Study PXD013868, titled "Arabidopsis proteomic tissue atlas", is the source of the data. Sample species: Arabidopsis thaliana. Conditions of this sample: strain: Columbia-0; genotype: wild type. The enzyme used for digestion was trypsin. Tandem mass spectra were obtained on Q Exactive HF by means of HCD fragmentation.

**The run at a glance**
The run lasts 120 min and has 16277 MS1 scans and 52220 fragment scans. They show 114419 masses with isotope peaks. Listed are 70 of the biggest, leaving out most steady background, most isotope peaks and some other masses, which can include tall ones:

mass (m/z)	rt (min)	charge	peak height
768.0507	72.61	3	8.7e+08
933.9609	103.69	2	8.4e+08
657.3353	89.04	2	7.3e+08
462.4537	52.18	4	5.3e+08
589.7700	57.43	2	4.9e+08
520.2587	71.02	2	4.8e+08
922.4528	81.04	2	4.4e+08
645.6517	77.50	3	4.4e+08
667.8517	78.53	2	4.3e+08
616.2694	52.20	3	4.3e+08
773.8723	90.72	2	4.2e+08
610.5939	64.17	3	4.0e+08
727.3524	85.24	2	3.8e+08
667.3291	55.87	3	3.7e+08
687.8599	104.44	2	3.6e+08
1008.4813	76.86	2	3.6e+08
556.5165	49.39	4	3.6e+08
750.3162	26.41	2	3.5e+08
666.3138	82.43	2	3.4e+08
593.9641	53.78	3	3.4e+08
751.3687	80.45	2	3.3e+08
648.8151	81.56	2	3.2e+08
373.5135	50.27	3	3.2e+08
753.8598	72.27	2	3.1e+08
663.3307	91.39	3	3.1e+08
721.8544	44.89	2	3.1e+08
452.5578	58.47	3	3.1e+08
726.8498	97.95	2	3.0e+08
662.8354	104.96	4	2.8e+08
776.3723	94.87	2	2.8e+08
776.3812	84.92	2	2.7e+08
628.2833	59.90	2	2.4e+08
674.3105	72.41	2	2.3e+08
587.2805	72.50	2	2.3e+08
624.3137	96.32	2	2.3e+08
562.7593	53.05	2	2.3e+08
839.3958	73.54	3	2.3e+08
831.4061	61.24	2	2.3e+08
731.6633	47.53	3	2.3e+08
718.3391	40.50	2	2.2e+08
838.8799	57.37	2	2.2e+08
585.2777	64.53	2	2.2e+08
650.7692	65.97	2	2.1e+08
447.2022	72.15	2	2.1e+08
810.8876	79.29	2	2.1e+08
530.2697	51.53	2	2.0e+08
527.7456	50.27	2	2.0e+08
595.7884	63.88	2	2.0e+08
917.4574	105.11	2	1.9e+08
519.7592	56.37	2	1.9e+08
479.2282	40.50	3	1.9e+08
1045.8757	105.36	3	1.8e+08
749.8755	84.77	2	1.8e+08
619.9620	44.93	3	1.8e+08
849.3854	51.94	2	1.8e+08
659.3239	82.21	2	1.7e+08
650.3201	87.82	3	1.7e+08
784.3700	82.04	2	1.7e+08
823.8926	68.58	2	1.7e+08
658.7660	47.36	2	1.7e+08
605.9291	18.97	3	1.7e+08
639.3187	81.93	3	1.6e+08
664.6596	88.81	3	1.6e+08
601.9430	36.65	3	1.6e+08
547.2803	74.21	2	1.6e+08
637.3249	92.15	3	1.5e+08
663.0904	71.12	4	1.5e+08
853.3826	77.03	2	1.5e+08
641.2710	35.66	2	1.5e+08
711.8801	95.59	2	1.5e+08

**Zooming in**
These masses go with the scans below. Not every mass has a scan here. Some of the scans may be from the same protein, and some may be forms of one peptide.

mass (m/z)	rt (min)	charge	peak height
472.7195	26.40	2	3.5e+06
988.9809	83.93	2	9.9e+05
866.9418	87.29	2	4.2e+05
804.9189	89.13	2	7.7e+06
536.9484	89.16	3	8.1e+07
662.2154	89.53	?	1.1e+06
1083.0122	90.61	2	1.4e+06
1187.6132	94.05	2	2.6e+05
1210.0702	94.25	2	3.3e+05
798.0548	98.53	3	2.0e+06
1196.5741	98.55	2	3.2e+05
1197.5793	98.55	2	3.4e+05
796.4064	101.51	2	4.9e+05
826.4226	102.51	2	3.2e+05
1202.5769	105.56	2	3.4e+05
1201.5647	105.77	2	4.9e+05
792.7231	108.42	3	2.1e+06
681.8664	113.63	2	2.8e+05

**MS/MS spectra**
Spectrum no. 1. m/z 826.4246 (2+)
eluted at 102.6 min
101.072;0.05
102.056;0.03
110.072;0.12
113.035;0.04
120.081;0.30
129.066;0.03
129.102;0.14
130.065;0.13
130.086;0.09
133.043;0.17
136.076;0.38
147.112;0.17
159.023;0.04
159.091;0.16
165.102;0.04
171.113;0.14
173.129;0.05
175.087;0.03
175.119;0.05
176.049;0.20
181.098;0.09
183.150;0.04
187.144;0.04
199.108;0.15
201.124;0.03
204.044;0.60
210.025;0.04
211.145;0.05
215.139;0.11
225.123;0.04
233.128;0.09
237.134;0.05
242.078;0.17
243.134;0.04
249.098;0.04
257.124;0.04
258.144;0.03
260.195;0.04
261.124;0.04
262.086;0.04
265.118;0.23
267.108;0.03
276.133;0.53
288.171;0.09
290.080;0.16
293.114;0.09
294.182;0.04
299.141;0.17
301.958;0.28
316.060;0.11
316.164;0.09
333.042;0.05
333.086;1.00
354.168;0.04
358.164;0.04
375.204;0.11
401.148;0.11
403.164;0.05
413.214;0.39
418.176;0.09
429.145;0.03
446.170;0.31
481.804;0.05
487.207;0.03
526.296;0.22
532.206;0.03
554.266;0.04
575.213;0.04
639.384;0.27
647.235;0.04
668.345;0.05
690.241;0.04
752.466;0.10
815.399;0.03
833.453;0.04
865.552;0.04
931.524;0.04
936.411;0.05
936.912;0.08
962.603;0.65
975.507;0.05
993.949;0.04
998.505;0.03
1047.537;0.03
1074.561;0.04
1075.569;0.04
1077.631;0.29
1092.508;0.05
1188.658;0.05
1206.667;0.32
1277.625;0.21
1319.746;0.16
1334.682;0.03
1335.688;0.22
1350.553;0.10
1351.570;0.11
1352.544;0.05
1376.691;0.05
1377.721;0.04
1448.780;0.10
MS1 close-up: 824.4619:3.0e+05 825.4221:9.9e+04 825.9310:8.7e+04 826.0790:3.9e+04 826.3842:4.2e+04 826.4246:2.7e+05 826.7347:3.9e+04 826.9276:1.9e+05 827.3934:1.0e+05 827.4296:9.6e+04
Best candidate: (carb)-C(cam)ELEDPLILIHEK, highly likely
Source protein: Chaperonin CPN60-like 1, mitochondrial (At2g33210, Q8L7B5)
Interpreted peaks:
b2 333.09
y8 962.60
b1 204.04
y3 413.21
y10 1206.67
b3 446.17
y9 1077.63
y5 639.38
y4 526.30
a1 176.05
imm. C(cam) 133.04
y1 147.11
y11 1319.75
y1-H2O 129.10
imm. H 110.07
EL-CO internal 215.14
y6 752.47
y1-NH3 130.09
a3 418.18
y10-H2O 1188.66
y8 2+ 481.80
b11 1376.69
PL internal 211.15
EL-H2O internal 225.12
b4 575.21
EL internal 243.13
b5 690.24
PL-CO internal 183.15
y7 865.55
LED internal 358.16
HE-H2O internal 249.10
HE internal 267.11
ELED internal 487.21
imm. E 102.06
y2-H2O 258.14

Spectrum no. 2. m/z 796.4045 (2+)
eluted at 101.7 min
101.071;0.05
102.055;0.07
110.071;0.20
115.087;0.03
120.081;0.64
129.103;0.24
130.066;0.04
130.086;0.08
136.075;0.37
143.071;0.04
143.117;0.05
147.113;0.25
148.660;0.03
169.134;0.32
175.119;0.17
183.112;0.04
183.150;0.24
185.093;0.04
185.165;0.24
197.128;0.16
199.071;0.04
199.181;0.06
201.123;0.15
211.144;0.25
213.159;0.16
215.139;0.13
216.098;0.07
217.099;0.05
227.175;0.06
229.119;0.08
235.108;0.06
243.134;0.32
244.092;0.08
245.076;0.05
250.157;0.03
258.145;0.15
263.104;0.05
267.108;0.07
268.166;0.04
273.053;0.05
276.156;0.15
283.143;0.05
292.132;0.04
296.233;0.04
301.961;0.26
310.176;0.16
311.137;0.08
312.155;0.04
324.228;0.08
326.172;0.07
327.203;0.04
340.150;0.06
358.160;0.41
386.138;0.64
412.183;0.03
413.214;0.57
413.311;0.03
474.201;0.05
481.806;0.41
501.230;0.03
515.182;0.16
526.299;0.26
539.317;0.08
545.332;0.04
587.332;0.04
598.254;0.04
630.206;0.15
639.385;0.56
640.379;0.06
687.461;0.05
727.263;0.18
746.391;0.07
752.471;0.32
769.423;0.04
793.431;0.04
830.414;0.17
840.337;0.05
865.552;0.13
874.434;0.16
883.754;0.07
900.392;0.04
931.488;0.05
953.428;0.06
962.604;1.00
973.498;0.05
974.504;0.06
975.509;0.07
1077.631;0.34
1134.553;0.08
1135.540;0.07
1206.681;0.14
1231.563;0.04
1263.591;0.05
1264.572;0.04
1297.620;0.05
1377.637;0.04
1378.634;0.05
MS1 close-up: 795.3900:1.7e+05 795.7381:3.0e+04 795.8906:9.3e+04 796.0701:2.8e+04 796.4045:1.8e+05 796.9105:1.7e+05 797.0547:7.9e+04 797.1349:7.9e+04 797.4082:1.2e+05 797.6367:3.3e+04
Against scan 1, this peptide measures about 60.04 Da lighter. Shared peaks include that scan's y4, y5, y6, y7, y8, y8 2+, y9 and y10. Shifted by that mass: that scan's b2 to 273.05, b3 to 386.14, b4 to 515.18, b5 to 630.21.
Best candidate: C(pyrocam)ELEDPLILIHEK, more likely than not
Source protein: Chaperonin CPN60-like 1, mitochondrial (At2g33210, Q8L7B5), if the peptide is right
Interpreted peaks:
y8 962.60
b3 386.14
y3 413.21
y5 639.39
LED internal 358.16
y8 2+ 481.81
y9 1077.63
EL internal 243.13
y6 752.47
y4 526.30
PL internal 211.14
y1 147.11
PL-CO internal 183.15
y1-H2O 129.10
imm. H 110.07
b6 727.26
b4 515.18
y2-H2O 258.15
b5 630.21
y2 276.16
y10 1206.68
y7 865.55
EL-CO internal 215.14
y1-NH3 130.09
PLI internal 324.23
y9 2+ 539.32
imm. E 102.06
DPL internal 326.17
HE internal 267.11
LED-H2O internal 340.15
LI-CO internal 199.18
b8 953.43
LI internal 227.18
b7 840.34
b2 273.05
ED internal 245.08

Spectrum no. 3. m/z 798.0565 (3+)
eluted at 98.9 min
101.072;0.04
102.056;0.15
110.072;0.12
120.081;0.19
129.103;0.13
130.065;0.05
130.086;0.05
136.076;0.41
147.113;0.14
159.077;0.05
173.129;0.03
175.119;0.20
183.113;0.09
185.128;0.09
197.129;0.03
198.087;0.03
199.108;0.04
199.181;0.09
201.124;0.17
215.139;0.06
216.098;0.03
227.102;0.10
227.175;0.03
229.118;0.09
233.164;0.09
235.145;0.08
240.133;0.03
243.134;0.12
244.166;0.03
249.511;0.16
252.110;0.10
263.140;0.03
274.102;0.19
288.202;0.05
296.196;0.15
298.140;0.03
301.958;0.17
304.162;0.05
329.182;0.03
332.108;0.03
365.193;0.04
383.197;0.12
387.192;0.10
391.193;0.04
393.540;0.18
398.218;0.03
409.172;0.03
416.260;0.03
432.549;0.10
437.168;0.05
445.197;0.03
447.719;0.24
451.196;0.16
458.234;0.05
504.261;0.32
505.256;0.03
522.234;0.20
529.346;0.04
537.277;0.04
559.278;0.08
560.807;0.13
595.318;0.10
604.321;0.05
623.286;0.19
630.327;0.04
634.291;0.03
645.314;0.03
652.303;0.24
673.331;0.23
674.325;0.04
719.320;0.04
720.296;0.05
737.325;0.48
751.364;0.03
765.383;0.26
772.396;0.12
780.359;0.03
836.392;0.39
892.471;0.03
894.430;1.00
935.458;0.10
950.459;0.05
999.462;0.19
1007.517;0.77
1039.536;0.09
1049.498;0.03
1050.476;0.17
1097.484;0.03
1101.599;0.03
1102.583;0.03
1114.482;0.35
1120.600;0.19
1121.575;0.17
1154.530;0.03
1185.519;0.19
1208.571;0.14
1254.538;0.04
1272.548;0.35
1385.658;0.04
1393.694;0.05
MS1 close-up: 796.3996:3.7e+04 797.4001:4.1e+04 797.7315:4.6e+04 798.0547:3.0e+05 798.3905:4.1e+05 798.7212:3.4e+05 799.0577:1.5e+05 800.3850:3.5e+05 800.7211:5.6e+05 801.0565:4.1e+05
Best candidate: HNITADIELISADYVNTAM(ox)ER, almost certain
Source protein: Cinnamyl alcohol dehydrogenase 8 (CAD8, Q02972) (or a close relative)
Interpreted peaks:
b8 894.43
b9 1007.52
y6 737.33
imm. Y 136.08
y7 836.39
y9 1114.48
y11 1272.55
b9 2+ 504.26
b7 765.38
b8 2+ 447.72
b6 652.30
y1 175.12
y4 522.23
y5 623.29
y8 999.46
y10 1185.52
SAD internal 274.10
b10 1120.60
IS internal 201.12
y3 451.20
imm. E 102.06
b10 2+ 560.81
IE internal 243.13
b7 2+ 383.20
y7-CH4SO 772.40
imm. H 110.07
b11-H2O 2+ 595.32
y8-CH4SO 935.46
b2 252.11
DI internal 229.12
LI-CO internal 199.18
IS-H2O internal 183.11
YV-CO internal 235.15
IT internal 215.14
y2 304.16
b13 1393.69
b11 2+ 604.32
SADY internal 437.17
SA internal 159.08
y6-NH3 720.30
y4-CH4SO 458.23
b3 365.19
y6-H2O 719.32
b5 537.28
y11-H2O 1254.54
IS-CO internal 173.13
NT internal 216.10
LI internal 227.18
IT-H2O internal 197.13
YV internal 263.14
b6-H2O 634.29
b10-H2O 1102.58
NT-H2O internal 198.09
NIT internal 329.18

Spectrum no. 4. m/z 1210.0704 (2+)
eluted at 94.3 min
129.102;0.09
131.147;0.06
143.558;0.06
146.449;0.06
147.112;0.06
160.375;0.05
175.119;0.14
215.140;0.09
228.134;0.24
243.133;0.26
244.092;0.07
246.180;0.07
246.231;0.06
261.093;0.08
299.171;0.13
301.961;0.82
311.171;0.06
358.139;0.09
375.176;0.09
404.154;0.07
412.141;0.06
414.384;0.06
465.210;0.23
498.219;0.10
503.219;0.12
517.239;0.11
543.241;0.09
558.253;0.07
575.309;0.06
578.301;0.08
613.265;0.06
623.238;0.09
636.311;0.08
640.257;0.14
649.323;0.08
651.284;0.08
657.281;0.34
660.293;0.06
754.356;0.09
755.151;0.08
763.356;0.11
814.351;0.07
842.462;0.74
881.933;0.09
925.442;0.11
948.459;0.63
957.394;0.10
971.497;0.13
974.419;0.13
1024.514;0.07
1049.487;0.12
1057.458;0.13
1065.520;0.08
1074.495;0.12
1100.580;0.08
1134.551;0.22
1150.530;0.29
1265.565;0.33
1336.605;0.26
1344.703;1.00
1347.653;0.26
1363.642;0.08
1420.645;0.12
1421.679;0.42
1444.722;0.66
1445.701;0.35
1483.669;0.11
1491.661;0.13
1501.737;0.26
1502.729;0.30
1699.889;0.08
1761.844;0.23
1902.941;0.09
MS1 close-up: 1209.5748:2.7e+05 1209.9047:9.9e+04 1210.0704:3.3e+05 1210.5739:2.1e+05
Best candidate: LDANENPYGPPPEVFEALGNM(ox)K isolated at M+1, almost certain
Source protein: Histidinol-phosphate aminotransferase 1, chloroplastic (HISN6A, B9DHD3)
Interpreted peaks:
y13 1444.72
b6 657.28
b12 1265.57
y14 isotope 1502.73
b11-H2O 1150.53
y14 1501.74
y12 1347.65
y16 1761.84
y4 465.21
b6-NH3 640.26
b9 974.42
y8 925.44
b9-NH3 957.39
y1-H2O 129.10
b5 543.24
y6 649.32
y5 578.30
y9 1024.51
y1 147.11

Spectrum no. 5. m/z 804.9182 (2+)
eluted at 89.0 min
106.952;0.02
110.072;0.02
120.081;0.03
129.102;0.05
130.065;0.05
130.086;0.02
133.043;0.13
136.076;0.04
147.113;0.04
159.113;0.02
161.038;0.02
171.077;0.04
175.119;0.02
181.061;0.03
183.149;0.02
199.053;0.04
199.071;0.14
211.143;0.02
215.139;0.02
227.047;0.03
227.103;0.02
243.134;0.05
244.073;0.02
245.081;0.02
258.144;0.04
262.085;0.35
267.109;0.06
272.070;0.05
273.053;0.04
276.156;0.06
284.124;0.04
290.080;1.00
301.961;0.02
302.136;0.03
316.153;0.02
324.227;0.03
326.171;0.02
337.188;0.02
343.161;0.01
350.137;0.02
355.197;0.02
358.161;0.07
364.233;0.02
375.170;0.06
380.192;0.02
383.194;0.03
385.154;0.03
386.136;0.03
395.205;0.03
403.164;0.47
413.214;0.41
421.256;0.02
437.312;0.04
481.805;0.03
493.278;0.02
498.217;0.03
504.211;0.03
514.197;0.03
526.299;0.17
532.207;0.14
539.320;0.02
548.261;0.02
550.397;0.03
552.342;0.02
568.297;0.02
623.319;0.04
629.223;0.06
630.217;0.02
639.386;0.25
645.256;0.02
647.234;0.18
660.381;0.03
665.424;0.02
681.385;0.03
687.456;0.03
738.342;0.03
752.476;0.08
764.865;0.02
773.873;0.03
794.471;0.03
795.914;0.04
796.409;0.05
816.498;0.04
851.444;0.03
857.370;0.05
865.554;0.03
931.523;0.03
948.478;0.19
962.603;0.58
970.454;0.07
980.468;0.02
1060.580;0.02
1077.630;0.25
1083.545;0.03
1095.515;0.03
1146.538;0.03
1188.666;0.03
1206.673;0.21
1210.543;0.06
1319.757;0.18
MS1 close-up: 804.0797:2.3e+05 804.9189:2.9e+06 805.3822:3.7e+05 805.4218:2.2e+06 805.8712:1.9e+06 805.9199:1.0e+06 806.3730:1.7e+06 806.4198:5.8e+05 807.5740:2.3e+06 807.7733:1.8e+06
Against scan 1, the neutral mass is about 43.01 Da lighter. The peaks in common include that scan's y4, y5, y7, y8, y8 2+, y9, y10 and y11. Shifted by that mass: scan 1's b2 to 290.08, b3 to 403.16, b4 to 532.21, b5 to 647.23.
Best candidate: C(cam)ELEDPLILIHEK, almost certain
Source protein: Chaperonin CPN60-like 1, mitochondrial (At2g33210, Q8L7B5)
Interpreted peaks:
b2 290.08
y8 962.60
b3 403.16
y3 413.21
a2 262.09
y9 1077.63
y5 639.39
y10 1206.67
y11 1319.76
b5 647.23
y4 526.30
b4 532.21
a1 133.04
b8 970.45
LED internal 358.16
y2 276.16
a3 375.17
b5-H2O 629.22
HE internal 267.11
EL internal 243.13
precursor-NH3 2+ 796.41
y1-H2O 129.10
b2-H2O 272.07
b7 857.37
y1 147.11
y2-H2O 258.14
precursor-H2O 2+ 795.91
PLIL internal 437.31
a4 504.21
b9 1083.55
y8 2+ 481.81
b4-H2O 514.20
PLILIH internal 687.46
b3-H2O 385.15
PLI internal 324.23
y7 865.55
y3-H2O 395.21
y10-H2O 1188.67
y11 2+ 660.38
PLILI internal 550.40
EL-CO internal 215.14
imm. H 110.07
LIHE internal 493.28
DPL internal 326.17
LIH internal 364.23
PL internal 211.14
y1-NH3 130.09
IHE internal 380.19
y9 2+ 539.32
PL-CO internal 183.15

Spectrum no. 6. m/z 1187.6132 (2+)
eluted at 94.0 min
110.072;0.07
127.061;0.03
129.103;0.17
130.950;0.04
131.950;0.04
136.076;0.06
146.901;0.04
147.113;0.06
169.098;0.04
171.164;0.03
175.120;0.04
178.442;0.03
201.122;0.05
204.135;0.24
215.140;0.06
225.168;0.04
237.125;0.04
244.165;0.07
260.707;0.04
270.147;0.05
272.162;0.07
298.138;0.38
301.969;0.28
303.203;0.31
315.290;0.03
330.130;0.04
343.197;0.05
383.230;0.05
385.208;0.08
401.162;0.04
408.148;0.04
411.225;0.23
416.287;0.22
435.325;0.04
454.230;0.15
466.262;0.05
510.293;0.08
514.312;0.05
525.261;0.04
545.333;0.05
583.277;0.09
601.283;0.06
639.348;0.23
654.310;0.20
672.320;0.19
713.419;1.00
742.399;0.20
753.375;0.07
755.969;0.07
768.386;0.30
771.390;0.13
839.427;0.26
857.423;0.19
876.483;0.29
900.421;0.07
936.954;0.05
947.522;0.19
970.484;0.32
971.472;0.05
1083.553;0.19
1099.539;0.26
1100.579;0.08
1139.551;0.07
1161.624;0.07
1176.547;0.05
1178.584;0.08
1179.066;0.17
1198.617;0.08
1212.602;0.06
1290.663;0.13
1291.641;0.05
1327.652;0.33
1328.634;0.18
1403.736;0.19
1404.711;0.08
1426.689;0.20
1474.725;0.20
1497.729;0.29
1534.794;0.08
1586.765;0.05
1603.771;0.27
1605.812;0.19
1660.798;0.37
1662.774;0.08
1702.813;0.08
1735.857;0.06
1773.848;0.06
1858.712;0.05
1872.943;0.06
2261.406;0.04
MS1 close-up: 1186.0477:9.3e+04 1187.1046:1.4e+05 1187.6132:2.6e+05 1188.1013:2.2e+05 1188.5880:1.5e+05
Best candidate: TLTSVHEAMLEDVAYPAEIVGK isolated at M+1, almost certain
Source protein: Small ribosomal subunit protein eS7y (RPS7B, Q9M885)
Interpreted peaks:
y7 713.42
PAE internal 298.14
b15 1660.80
y3 303.20
b7 768.39
b14 1497.73
y8 876.48
b8 839.43
y2 204.14
b6 639.35
PAEI internal 411.23
y4 416.29
b13 1426.69
y15 1605.81
b10 1083.55
y13 1403.74
y9 947.52
y1-H2O 129.10
y12 1290.66
y14 1534.79
PAEIV internal 510.29
precursor-NH3 2+ 1178.58
b4-H2O 385.21
y11 1161.62
imm. H 110.07
b11 1212.60
b2 215.14
imm. Y 136.08
y1 147.11
y5 545.33
PA internal 169.10

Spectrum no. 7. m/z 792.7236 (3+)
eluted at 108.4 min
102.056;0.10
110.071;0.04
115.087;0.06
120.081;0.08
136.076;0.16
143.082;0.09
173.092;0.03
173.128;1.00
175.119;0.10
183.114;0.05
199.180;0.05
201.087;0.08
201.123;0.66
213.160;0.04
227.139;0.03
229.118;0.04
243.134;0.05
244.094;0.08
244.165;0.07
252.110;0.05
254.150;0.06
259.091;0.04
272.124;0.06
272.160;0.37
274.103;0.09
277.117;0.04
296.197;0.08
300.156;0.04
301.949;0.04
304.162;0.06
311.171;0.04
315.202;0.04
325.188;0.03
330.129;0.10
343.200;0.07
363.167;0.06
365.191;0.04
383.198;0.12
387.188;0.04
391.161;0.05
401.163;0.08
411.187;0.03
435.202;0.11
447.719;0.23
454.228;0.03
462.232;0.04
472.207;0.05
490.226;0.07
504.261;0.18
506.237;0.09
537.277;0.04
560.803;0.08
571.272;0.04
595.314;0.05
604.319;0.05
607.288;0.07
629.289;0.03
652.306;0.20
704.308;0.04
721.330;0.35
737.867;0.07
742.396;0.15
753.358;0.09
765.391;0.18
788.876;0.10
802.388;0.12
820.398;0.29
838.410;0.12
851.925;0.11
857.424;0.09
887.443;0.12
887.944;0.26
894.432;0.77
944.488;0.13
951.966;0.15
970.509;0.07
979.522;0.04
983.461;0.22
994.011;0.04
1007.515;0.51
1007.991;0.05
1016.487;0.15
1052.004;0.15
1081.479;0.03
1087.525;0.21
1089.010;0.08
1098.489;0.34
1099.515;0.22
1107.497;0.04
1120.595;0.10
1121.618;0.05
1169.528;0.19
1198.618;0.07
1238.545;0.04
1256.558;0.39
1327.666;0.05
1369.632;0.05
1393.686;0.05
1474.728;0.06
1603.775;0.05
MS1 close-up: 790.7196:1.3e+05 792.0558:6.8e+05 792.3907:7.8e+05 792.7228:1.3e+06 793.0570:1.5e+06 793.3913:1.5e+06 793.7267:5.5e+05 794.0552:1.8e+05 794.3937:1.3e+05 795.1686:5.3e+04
Compared with scan 3, this peptide measures about 16.00 Da lighter. Shared peaks include scan 3's b9, b9 2+, b10, b10 2+, b11 2+, b13, y1 and y2. Moved by the same mass: scan 3's y3 to 435.20, y4 to 506.24, y5 to 607.29, y6 to 721.33, y7 to 820.40.
Best candidate: HNITADIELISADYVNTAMER, almost certain
Source protein: Cinnamyl alcohol dehydrogenase 8 (CAD8, Q02972) (or a close relative)
Interpreted peaks:
IS-CO internal 173.13
b8 894.43
IS internal 201.12
b9 1007.52
y11 1256.56
ISA internal 272.16
y6 721.33
y9 1098.49
y7 820.40
b8 2+ 447.72
y8 983.46
b6 652.31
y10 1169.53
b7 765.39
b9 2+ 504.26
imm. Y 136.08
b7 2+ 383.20
y7-H2O 802.39
y3 435.20
b10 1120.60
imm. E 102.06
y1 175.12
y4 506.24
SAD internal 274.10
b10 2+ 560.80
y5 607.29
y2 304.16
ISA-H2O internal 254.15
y12 1369.63
b2 252.11
b13 1393.69
IE internal 243.13
b11 2+ 604.32
b11-H2O 2+ 595.31
IS-H2O internal 183.11
ISAD internal 387.19
b5 537.28
ADI internal 300.16
y11-H2O 1238.55
b3 365.19
imm. H 110.07
DI internal 229.12
y6-NH3 704.31
a9 979.52
TA internal 173.09
Probable second peptide in the scan: GADFVIVVAGLDLSQETEDKDR (3+), giving b3 244.09, b4 391.16, b5 490.23, y9 1107.50

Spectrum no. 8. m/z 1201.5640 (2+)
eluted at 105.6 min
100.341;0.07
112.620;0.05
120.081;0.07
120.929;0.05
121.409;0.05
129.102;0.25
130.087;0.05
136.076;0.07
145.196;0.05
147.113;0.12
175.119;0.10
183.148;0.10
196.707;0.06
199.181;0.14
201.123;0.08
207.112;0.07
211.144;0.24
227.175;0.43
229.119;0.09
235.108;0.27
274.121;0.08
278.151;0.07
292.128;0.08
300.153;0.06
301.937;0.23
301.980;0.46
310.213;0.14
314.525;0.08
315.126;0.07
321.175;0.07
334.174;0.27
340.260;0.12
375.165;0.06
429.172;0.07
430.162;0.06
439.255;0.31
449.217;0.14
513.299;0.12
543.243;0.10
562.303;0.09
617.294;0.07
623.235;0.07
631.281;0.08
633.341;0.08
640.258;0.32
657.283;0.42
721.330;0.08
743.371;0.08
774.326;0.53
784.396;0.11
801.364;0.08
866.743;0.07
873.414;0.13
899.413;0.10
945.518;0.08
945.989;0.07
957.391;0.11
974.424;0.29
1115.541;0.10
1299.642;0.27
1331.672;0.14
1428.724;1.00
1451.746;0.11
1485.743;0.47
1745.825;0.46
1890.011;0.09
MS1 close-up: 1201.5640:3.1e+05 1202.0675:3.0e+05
Best candidate: LDANENPYGPPPEVFEALGNMK, highly likely
Source protein: Histidinol-phosphate aminotransferase 1, chloroplastic (HISN6A, B9DHD3)
Interpreted peaks:
y13 1428.72
y14 1485.74
b6 657.28
b6-NH3 640.26
b9 974.42
y1-H2O 129.10
y12 1331.67
y4 449.22
y1 147.11
b9-NH3 957.39
b5 543.24
b2 229.12
y5 562.30
y6 633.34
a2 201.12
y14 2+ 743.37
imm. Y 136.08
ANEN internal 429.17
imm. F 120.08
y2 278.15
NPY internal 375.17
b3 300.15
y1-NH3 130.09

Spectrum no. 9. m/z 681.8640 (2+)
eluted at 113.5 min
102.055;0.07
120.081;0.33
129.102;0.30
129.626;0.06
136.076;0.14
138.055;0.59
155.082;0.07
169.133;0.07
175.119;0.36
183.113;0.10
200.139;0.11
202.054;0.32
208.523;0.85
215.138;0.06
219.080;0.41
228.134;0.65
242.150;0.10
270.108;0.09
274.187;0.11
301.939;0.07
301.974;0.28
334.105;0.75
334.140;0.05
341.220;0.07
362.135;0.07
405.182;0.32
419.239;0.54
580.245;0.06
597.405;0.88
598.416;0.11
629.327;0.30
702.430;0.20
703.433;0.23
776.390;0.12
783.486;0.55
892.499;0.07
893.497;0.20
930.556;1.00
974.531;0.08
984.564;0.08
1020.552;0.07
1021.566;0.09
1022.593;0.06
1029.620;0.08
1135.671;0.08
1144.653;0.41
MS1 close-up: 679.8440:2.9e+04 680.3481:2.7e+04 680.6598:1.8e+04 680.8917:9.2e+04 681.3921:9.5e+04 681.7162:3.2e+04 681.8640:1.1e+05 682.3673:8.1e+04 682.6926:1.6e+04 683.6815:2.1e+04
Best candidate: AM(ox)DVFWPLLVR, almost certain
Source protein: Anthranilate phosphoribosyltransferase (At1g70570, F4I5H7)
Interpreted peaks:
y7 930.56
y5 597.41
b3 334.11
y6 783.49
y9 1144.65
b2 219.08
y1 175.12
imm. F 120.08
y2 274.19
b3-CH4SO 270.11
y8 1029.62
b2-CH4SO 155.08
b5 580.25

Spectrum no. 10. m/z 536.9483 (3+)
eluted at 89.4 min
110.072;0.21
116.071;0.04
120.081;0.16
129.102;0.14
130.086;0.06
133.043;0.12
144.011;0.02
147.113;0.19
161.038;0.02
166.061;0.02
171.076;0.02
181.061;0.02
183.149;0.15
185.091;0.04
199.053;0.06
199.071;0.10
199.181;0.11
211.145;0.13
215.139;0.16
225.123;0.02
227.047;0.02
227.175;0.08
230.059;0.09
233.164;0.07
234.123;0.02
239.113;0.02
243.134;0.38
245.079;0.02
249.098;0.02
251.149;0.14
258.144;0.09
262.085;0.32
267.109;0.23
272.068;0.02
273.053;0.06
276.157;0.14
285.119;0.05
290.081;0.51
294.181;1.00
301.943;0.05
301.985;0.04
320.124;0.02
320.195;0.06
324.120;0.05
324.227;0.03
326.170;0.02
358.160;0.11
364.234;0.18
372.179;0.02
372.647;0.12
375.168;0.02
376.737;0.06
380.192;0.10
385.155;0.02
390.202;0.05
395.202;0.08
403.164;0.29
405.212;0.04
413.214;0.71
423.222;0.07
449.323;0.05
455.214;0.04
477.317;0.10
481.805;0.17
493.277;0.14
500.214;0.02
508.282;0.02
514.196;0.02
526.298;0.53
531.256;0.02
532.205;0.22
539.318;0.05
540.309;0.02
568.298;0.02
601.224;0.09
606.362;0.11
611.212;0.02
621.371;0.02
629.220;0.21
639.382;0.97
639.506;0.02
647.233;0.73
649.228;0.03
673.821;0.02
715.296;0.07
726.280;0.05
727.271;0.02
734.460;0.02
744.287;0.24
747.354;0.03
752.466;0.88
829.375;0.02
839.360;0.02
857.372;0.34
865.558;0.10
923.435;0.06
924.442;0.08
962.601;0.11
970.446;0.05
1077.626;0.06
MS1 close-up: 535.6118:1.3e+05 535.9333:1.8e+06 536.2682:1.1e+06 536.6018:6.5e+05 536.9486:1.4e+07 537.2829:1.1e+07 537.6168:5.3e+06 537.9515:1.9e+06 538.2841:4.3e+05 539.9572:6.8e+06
The same neutral mass as scan 5, at another charge and at about the same time. The peaks in common include scan 5's y3, y4, y5, y7, y8, y8 2+, y9 and y9 2+.
Best candidate: C(cam)ELEDPLILIHEK, almost certain
Source protein: Chaperonin CPN60-like 1, mitochondrial (At2g33210, Q8L7B5)
Interpreted peaks:
y5 639.38
y6 752.47
b5 647.23
y3 413.21
y4 526.30
b2 290.08
EL internal 243.13
b7 857.37
a2 262.09
b3 403.16
b6 744.29
HE internal 267.11
b4 532.21
imm. H 110.07
b5-H2O 629.22
y1 147.11
LIH internal 364.23
y8 2+ 481.81
EL-CO internal 215.14
PL-CO internal 183.15
IH internal 251.15
y1-H2O 129.10
y2 276.16
LIHE internal 493.28
PL internal 211.15
a1 133.04
LED internal 358.16
y8 962.60
LI-CO internal 199.18
y7 865.56
ILIH internal 477.32
IHE internal 380.19
y2-H2O 258.14
y3-H2O 395.20
LI internal 227.18
y1-NH3 130.09
y6 2+ 376.74
y5 2+ 320.20
y9 1077.63
b8 970.45
b6-H2O 726.28
y9 2+ 539.32
LEDP internal 455.21
PLI internal 324.23
HE-H2O internal 249.10
DPL internal 326.17
b7-H2O 839.36
b2-H2O 272.07
b3-H2O 385.16
y4-H2O 508.28
ED internal 245.08
y6-H2O 734.46
HE-CO internal 239.11
a7 829.38
y5-H2O 621.37
ELE internal 372.18
a3 375.17
EL-H2O internal 225.12
b4-H2O 514.20

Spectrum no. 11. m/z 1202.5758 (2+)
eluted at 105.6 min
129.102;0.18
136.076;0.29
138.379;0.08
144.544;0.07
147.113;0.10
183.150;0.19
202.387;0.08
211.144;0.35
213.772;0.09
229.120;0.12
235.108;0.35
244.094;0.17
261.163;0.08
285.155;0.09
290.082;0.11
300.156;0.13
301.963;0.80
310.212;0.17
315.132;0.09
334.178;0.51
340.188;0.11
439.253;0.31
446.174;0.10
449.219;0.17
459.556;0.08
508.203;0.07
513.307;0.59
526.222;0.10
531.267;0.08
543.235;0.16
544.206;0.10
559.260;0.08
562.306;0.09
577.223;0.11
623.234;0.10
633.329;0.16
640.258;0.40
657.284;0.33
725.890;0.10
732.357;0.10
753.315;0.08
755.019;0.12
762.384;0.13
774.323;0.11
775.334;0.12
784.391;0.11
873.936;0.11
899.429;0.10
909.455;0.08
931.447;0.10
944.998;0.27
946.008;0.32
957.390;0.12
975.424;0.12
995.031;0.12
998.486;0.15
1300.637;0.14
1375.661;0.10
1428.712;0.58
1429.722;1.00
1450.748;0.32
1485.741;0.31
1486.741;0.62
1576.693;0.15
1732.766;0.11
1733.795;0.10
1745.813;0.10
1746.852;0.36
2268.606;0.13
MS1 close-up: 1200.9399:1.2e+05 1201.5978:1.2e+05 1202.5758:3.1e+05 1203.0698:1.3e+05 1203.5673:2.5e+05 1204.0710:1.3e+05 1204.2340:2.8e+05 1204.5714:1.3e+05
Best candidate: LDANENPYGPPPEVFEALGNMK isolated at M+2, almost certain
Source protein: Histidinol-phosphate aminotransferase 1, chloroplastic (HISN6A, B9DHD3)
Interpreted peaks:
y13 isotope 1429.72
y14 isotope 1486.74
y13 1428.71
b6-NH3 640.26
b6 657.28
y14 1485.74
imm. Y 136.08
y1-H2O 129.10
y4 449.22
y6 633.33
b5 543.24
y7 762.38
b3 300.16
b2 229.12
b9-NH3 957.39
y1 147.11
b5-NH3 526.22
y5 562.31
ANE internal 315.13
LGN internal 285.16
y8 909.46

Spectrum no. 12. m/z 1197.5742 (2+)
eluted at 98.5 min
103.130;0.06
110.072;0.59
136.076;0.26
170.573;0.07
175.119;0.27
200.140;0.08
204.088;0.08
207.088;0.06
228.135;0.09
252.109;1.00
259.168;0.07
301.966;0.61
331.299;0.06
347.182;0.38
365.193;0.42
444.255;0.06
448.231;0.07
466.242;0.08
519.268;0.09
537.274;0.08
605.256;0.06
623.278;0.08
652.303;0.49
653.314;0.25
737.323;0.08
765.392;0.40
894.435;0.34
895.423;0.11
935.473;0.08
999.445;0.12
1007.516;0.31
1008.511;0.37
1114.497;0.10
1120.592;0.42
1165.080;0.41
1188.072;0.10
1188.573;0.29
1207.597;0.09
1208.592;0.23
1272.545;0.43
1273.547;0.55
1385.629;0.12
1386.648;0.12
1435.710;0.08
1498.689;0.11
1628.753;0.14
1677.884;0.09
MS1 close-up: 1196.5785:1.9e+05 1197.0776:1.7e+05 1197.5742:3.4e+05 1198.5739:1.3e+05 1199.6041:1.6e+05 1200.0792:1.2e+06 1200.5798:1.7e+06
Best candidate: HNITADIELISADYVNTAM(ox)ER isolated at M+2, almost certain
Source protein: Cinnamyl alcohol dehydrogenase 8 (CAD8, Q02972) (or a close relative)
Interpreted peaks:
b2 252.11
imm. H 110.07
y11 isotope 1273.55
b6 652.30
y11 1272.55
b3 365.19
b10 1120.59
b7 765.39
b3-H2O 347.18
b9 isotope 1008.51
b8 894.44
b9 1007.52
precursor-NH3 2+ isotope 1188.57
y1 175.12
imm. Y 136.08
y8 999.45
y12 1385.63
y9 1114.50
precursor-NH3 2+ 1188.07
NI internal 228.14
b5-H2O 519.27
b4 466.24
NI-CO internal 200.14
y6 737.32
b5 537.27
y5 623.28
b4-H2O 448.23

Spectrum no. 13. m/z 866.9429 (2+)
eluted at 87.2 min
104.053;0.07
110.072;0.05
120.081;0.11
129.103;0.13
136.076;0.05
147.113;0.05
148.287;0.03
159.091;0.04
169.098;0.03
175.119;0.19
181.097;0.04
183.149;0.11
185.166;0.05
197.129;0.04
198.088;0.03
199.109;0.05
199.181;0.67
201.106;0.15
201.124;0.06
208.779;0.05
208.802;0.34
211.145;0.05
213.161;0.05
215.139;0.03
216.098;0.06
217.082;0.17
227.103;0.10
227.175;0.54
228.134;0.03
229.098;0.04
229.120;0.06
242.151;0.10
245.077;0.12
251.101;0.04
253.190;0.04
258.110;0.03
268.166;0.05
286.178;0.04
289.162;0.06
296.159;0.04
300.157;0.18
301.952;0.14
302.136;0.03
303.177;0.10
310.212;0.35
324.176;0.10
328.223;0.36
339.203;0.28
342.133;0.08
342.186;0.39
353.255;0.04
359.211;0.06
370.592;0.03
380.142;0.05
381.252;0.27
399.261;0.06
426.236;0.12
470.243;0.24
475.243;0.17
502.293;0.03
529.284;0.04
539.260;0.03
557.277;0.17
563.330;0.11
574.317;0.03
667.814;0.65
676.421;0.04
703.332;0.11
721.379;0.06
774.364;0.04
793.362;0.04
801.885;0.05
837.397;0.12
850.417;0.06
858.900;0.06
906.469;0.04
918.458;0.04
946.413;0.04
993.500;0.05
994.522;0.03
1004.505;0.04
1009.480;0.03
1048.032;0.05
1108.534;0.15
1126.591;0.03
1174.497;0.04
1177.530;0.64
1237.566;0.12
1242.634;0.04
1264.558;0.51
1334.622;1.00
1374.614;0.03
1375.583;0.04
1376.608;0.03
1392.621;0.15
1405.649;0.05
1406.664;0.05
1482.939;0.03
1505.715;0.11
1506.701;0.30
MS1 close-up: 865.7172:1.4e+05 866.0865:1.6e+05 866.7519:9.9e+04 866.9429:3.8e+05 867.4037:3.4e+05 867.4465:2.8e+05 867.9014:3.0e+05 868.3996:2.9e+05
Best candidate: IITAPEDSDDIFLGAR, almost certain
Source protein: Protein kinase domain-containing protein (AN1_LOCUS15030, A0A654FHG2)
Interpreted peaks:
y12 1334.62
a2 199.18
y12 2+ 667.81
b2 227.18
b3 328.22
b3-H2O 310.21
y14 1506.70
b4-H2O 381.25
y1 175.12
ED-CO internal 217.08
y10 1108.53
ED internal 245.08
y11 1237.57
y13 2+ 703.33
y5 563.33
imm. F 120.08
y3 303.18
PE internal 227.10
LGA internal 242.15
DI internal 229.12
b4 399.26
DI-CO internal 201.12
PE-CO internal 199.11
y15-NH3 2+ 801.89
y13 isotope 1406.66
y9 993.50
y13 1405.65
ITA-H2O internal 268.17
IT-H2O internal 197.13
y8 906.47
ITA internal 286.18
AP internal 169.10
IT internal 215.14
Probable second peptide in the scan: MPLQSPDDEFVWNR (2+), giving y2 289.16, b3 342.19, b4 470.24, y3 475.24, b5 557.28, y5 721.38, y6 850.42, y9 1177.53, y10 1264.56, y11 1392.62

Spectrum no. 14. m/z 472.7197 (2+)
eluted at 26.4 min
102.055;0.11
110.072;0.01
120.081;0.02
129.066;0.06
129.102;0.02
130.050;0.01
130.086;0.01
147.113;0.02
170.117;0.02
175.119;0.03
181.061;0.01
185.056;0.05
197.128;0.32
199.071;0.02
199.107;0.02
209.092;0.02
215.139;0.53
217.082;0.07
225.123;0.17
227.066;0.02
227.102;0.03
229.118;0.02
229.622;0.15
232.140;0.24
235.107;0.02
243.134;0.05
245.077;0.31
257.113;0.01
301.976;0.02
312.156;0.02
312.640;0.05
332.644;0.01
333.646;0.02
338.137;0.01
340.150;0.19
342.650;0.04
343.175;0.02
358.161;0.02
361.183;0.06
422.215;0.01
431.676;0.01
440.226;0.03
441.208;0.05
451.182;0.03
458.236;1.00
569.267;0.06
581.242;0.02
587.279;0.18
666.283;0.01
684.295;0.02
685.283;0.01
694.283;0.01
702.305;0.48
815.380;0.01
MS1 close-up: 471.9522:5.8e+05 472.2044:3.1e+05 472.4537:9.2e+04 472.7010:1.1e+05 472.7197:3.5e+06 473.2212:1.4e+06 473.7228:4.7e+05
Best candidate: EIDEPEGR, almost certain
Source protein: KDEL-tailed cysteine endopeptidase CEP2 (CEP2, Q9STL4)
Interpreted peaks:
y4 458.24
a2 215.14
y6 702.31
DE internal 245.08
y2 232.14
b3-H2O 340.15
y5 587.28
b2-H2O 225.12
y4 2+ 229.62
a1 102.06
DE-CO internal 217.08
y3 361.18
y5-H2O 569.27
y4-NH3 441.21
b2 243.13
y6-H2O 2+ 342.65
y4-H2O 440.23
EP internal 227.10
y1 175.12
y6-H2O 684.30
y3-H2O 343.18
DE-H2O internal 227.07
ID internal 229.12
b3 358.16
EP-CO internal 199.11
EP-H2O internal 209.09
y6-NH3 685.28

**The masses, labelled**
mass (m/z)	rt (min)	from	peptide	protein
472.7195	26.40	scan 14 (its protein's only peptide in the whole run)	EIDEPEGR	CEP2 (rests on one peptide)
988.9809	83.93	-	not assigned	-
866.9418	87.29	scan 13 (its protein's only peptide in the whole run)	IITAPEDSDDIFLGAR	Protein kinase domain-containing protein (A0A654FHG2) (rests on one peptide)
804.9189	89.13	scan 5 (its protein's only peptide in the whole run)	C(cam)ELEDPLILIHEK	At2g33210 (rests on one peptide)
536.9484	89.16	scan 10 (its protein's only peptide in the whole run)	C(cam)ELEDPLILIHEK	At2g33210 (rests on one peptide)
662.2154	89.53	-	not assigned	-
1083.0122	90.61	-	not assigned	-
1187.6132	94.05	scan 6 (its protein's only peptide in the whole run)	TLTSVHEAMLEDVAYPAEIVGK isolated at M+1	RPS7B (rests on one peptide)
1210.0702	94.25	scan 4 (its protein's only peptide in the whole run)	LDANENPYGPPPEVFEALGNM(ox)K isolated at M+1	HISN6A (rests on one peptide)
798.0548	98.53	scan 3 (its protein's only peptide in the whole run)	HNITADIELISADYVNTAM(ox)ER	CAD8 (or a close relative) (rests on one peptide)
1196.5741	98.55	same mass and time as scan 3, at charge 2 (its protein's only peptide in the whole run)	HNITADIELISADYVNTAM(ox)ER	CAD8 (or a close relative) (rests on one peptide)
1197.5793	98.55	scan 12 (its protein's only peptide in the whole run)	HNITADIELISADYVNTAM(ox)ER isolated at M+2	CAD8 (or a close relative) (rests on one peptide)
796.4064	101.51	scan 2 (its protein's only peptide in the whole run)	C(pyrocam)ELEDPLILIHEK (uncertain)	At2g33210, if the peptide is right (rests on one peptide)
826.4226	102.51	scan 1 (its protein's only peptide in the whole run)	(carb)-C(cam)ELEDPLILIHEK	At2g33210 (rests on one peptide)
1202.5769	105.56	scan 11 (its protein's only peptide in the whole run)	LDANENPYGPPPEVFEALGNMK isolated at M+2	HISN6A (rests on one peptide)
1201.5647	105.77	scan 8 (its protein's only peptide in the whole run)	LDANENPYGPPPEVFEALGNMK	HISN6A (rests on one peptide)
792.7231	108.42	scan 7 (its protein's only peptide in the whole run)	HNITADIELISADYVNTAMER	CAD8 (or a close relative) (rests on one peptide)
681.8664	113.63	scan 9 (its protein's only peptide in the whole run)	AM(ox)DVFWPLLVR	Anthranilate phosphoribosyltransferase (F4I5H7) (rests on one peptide)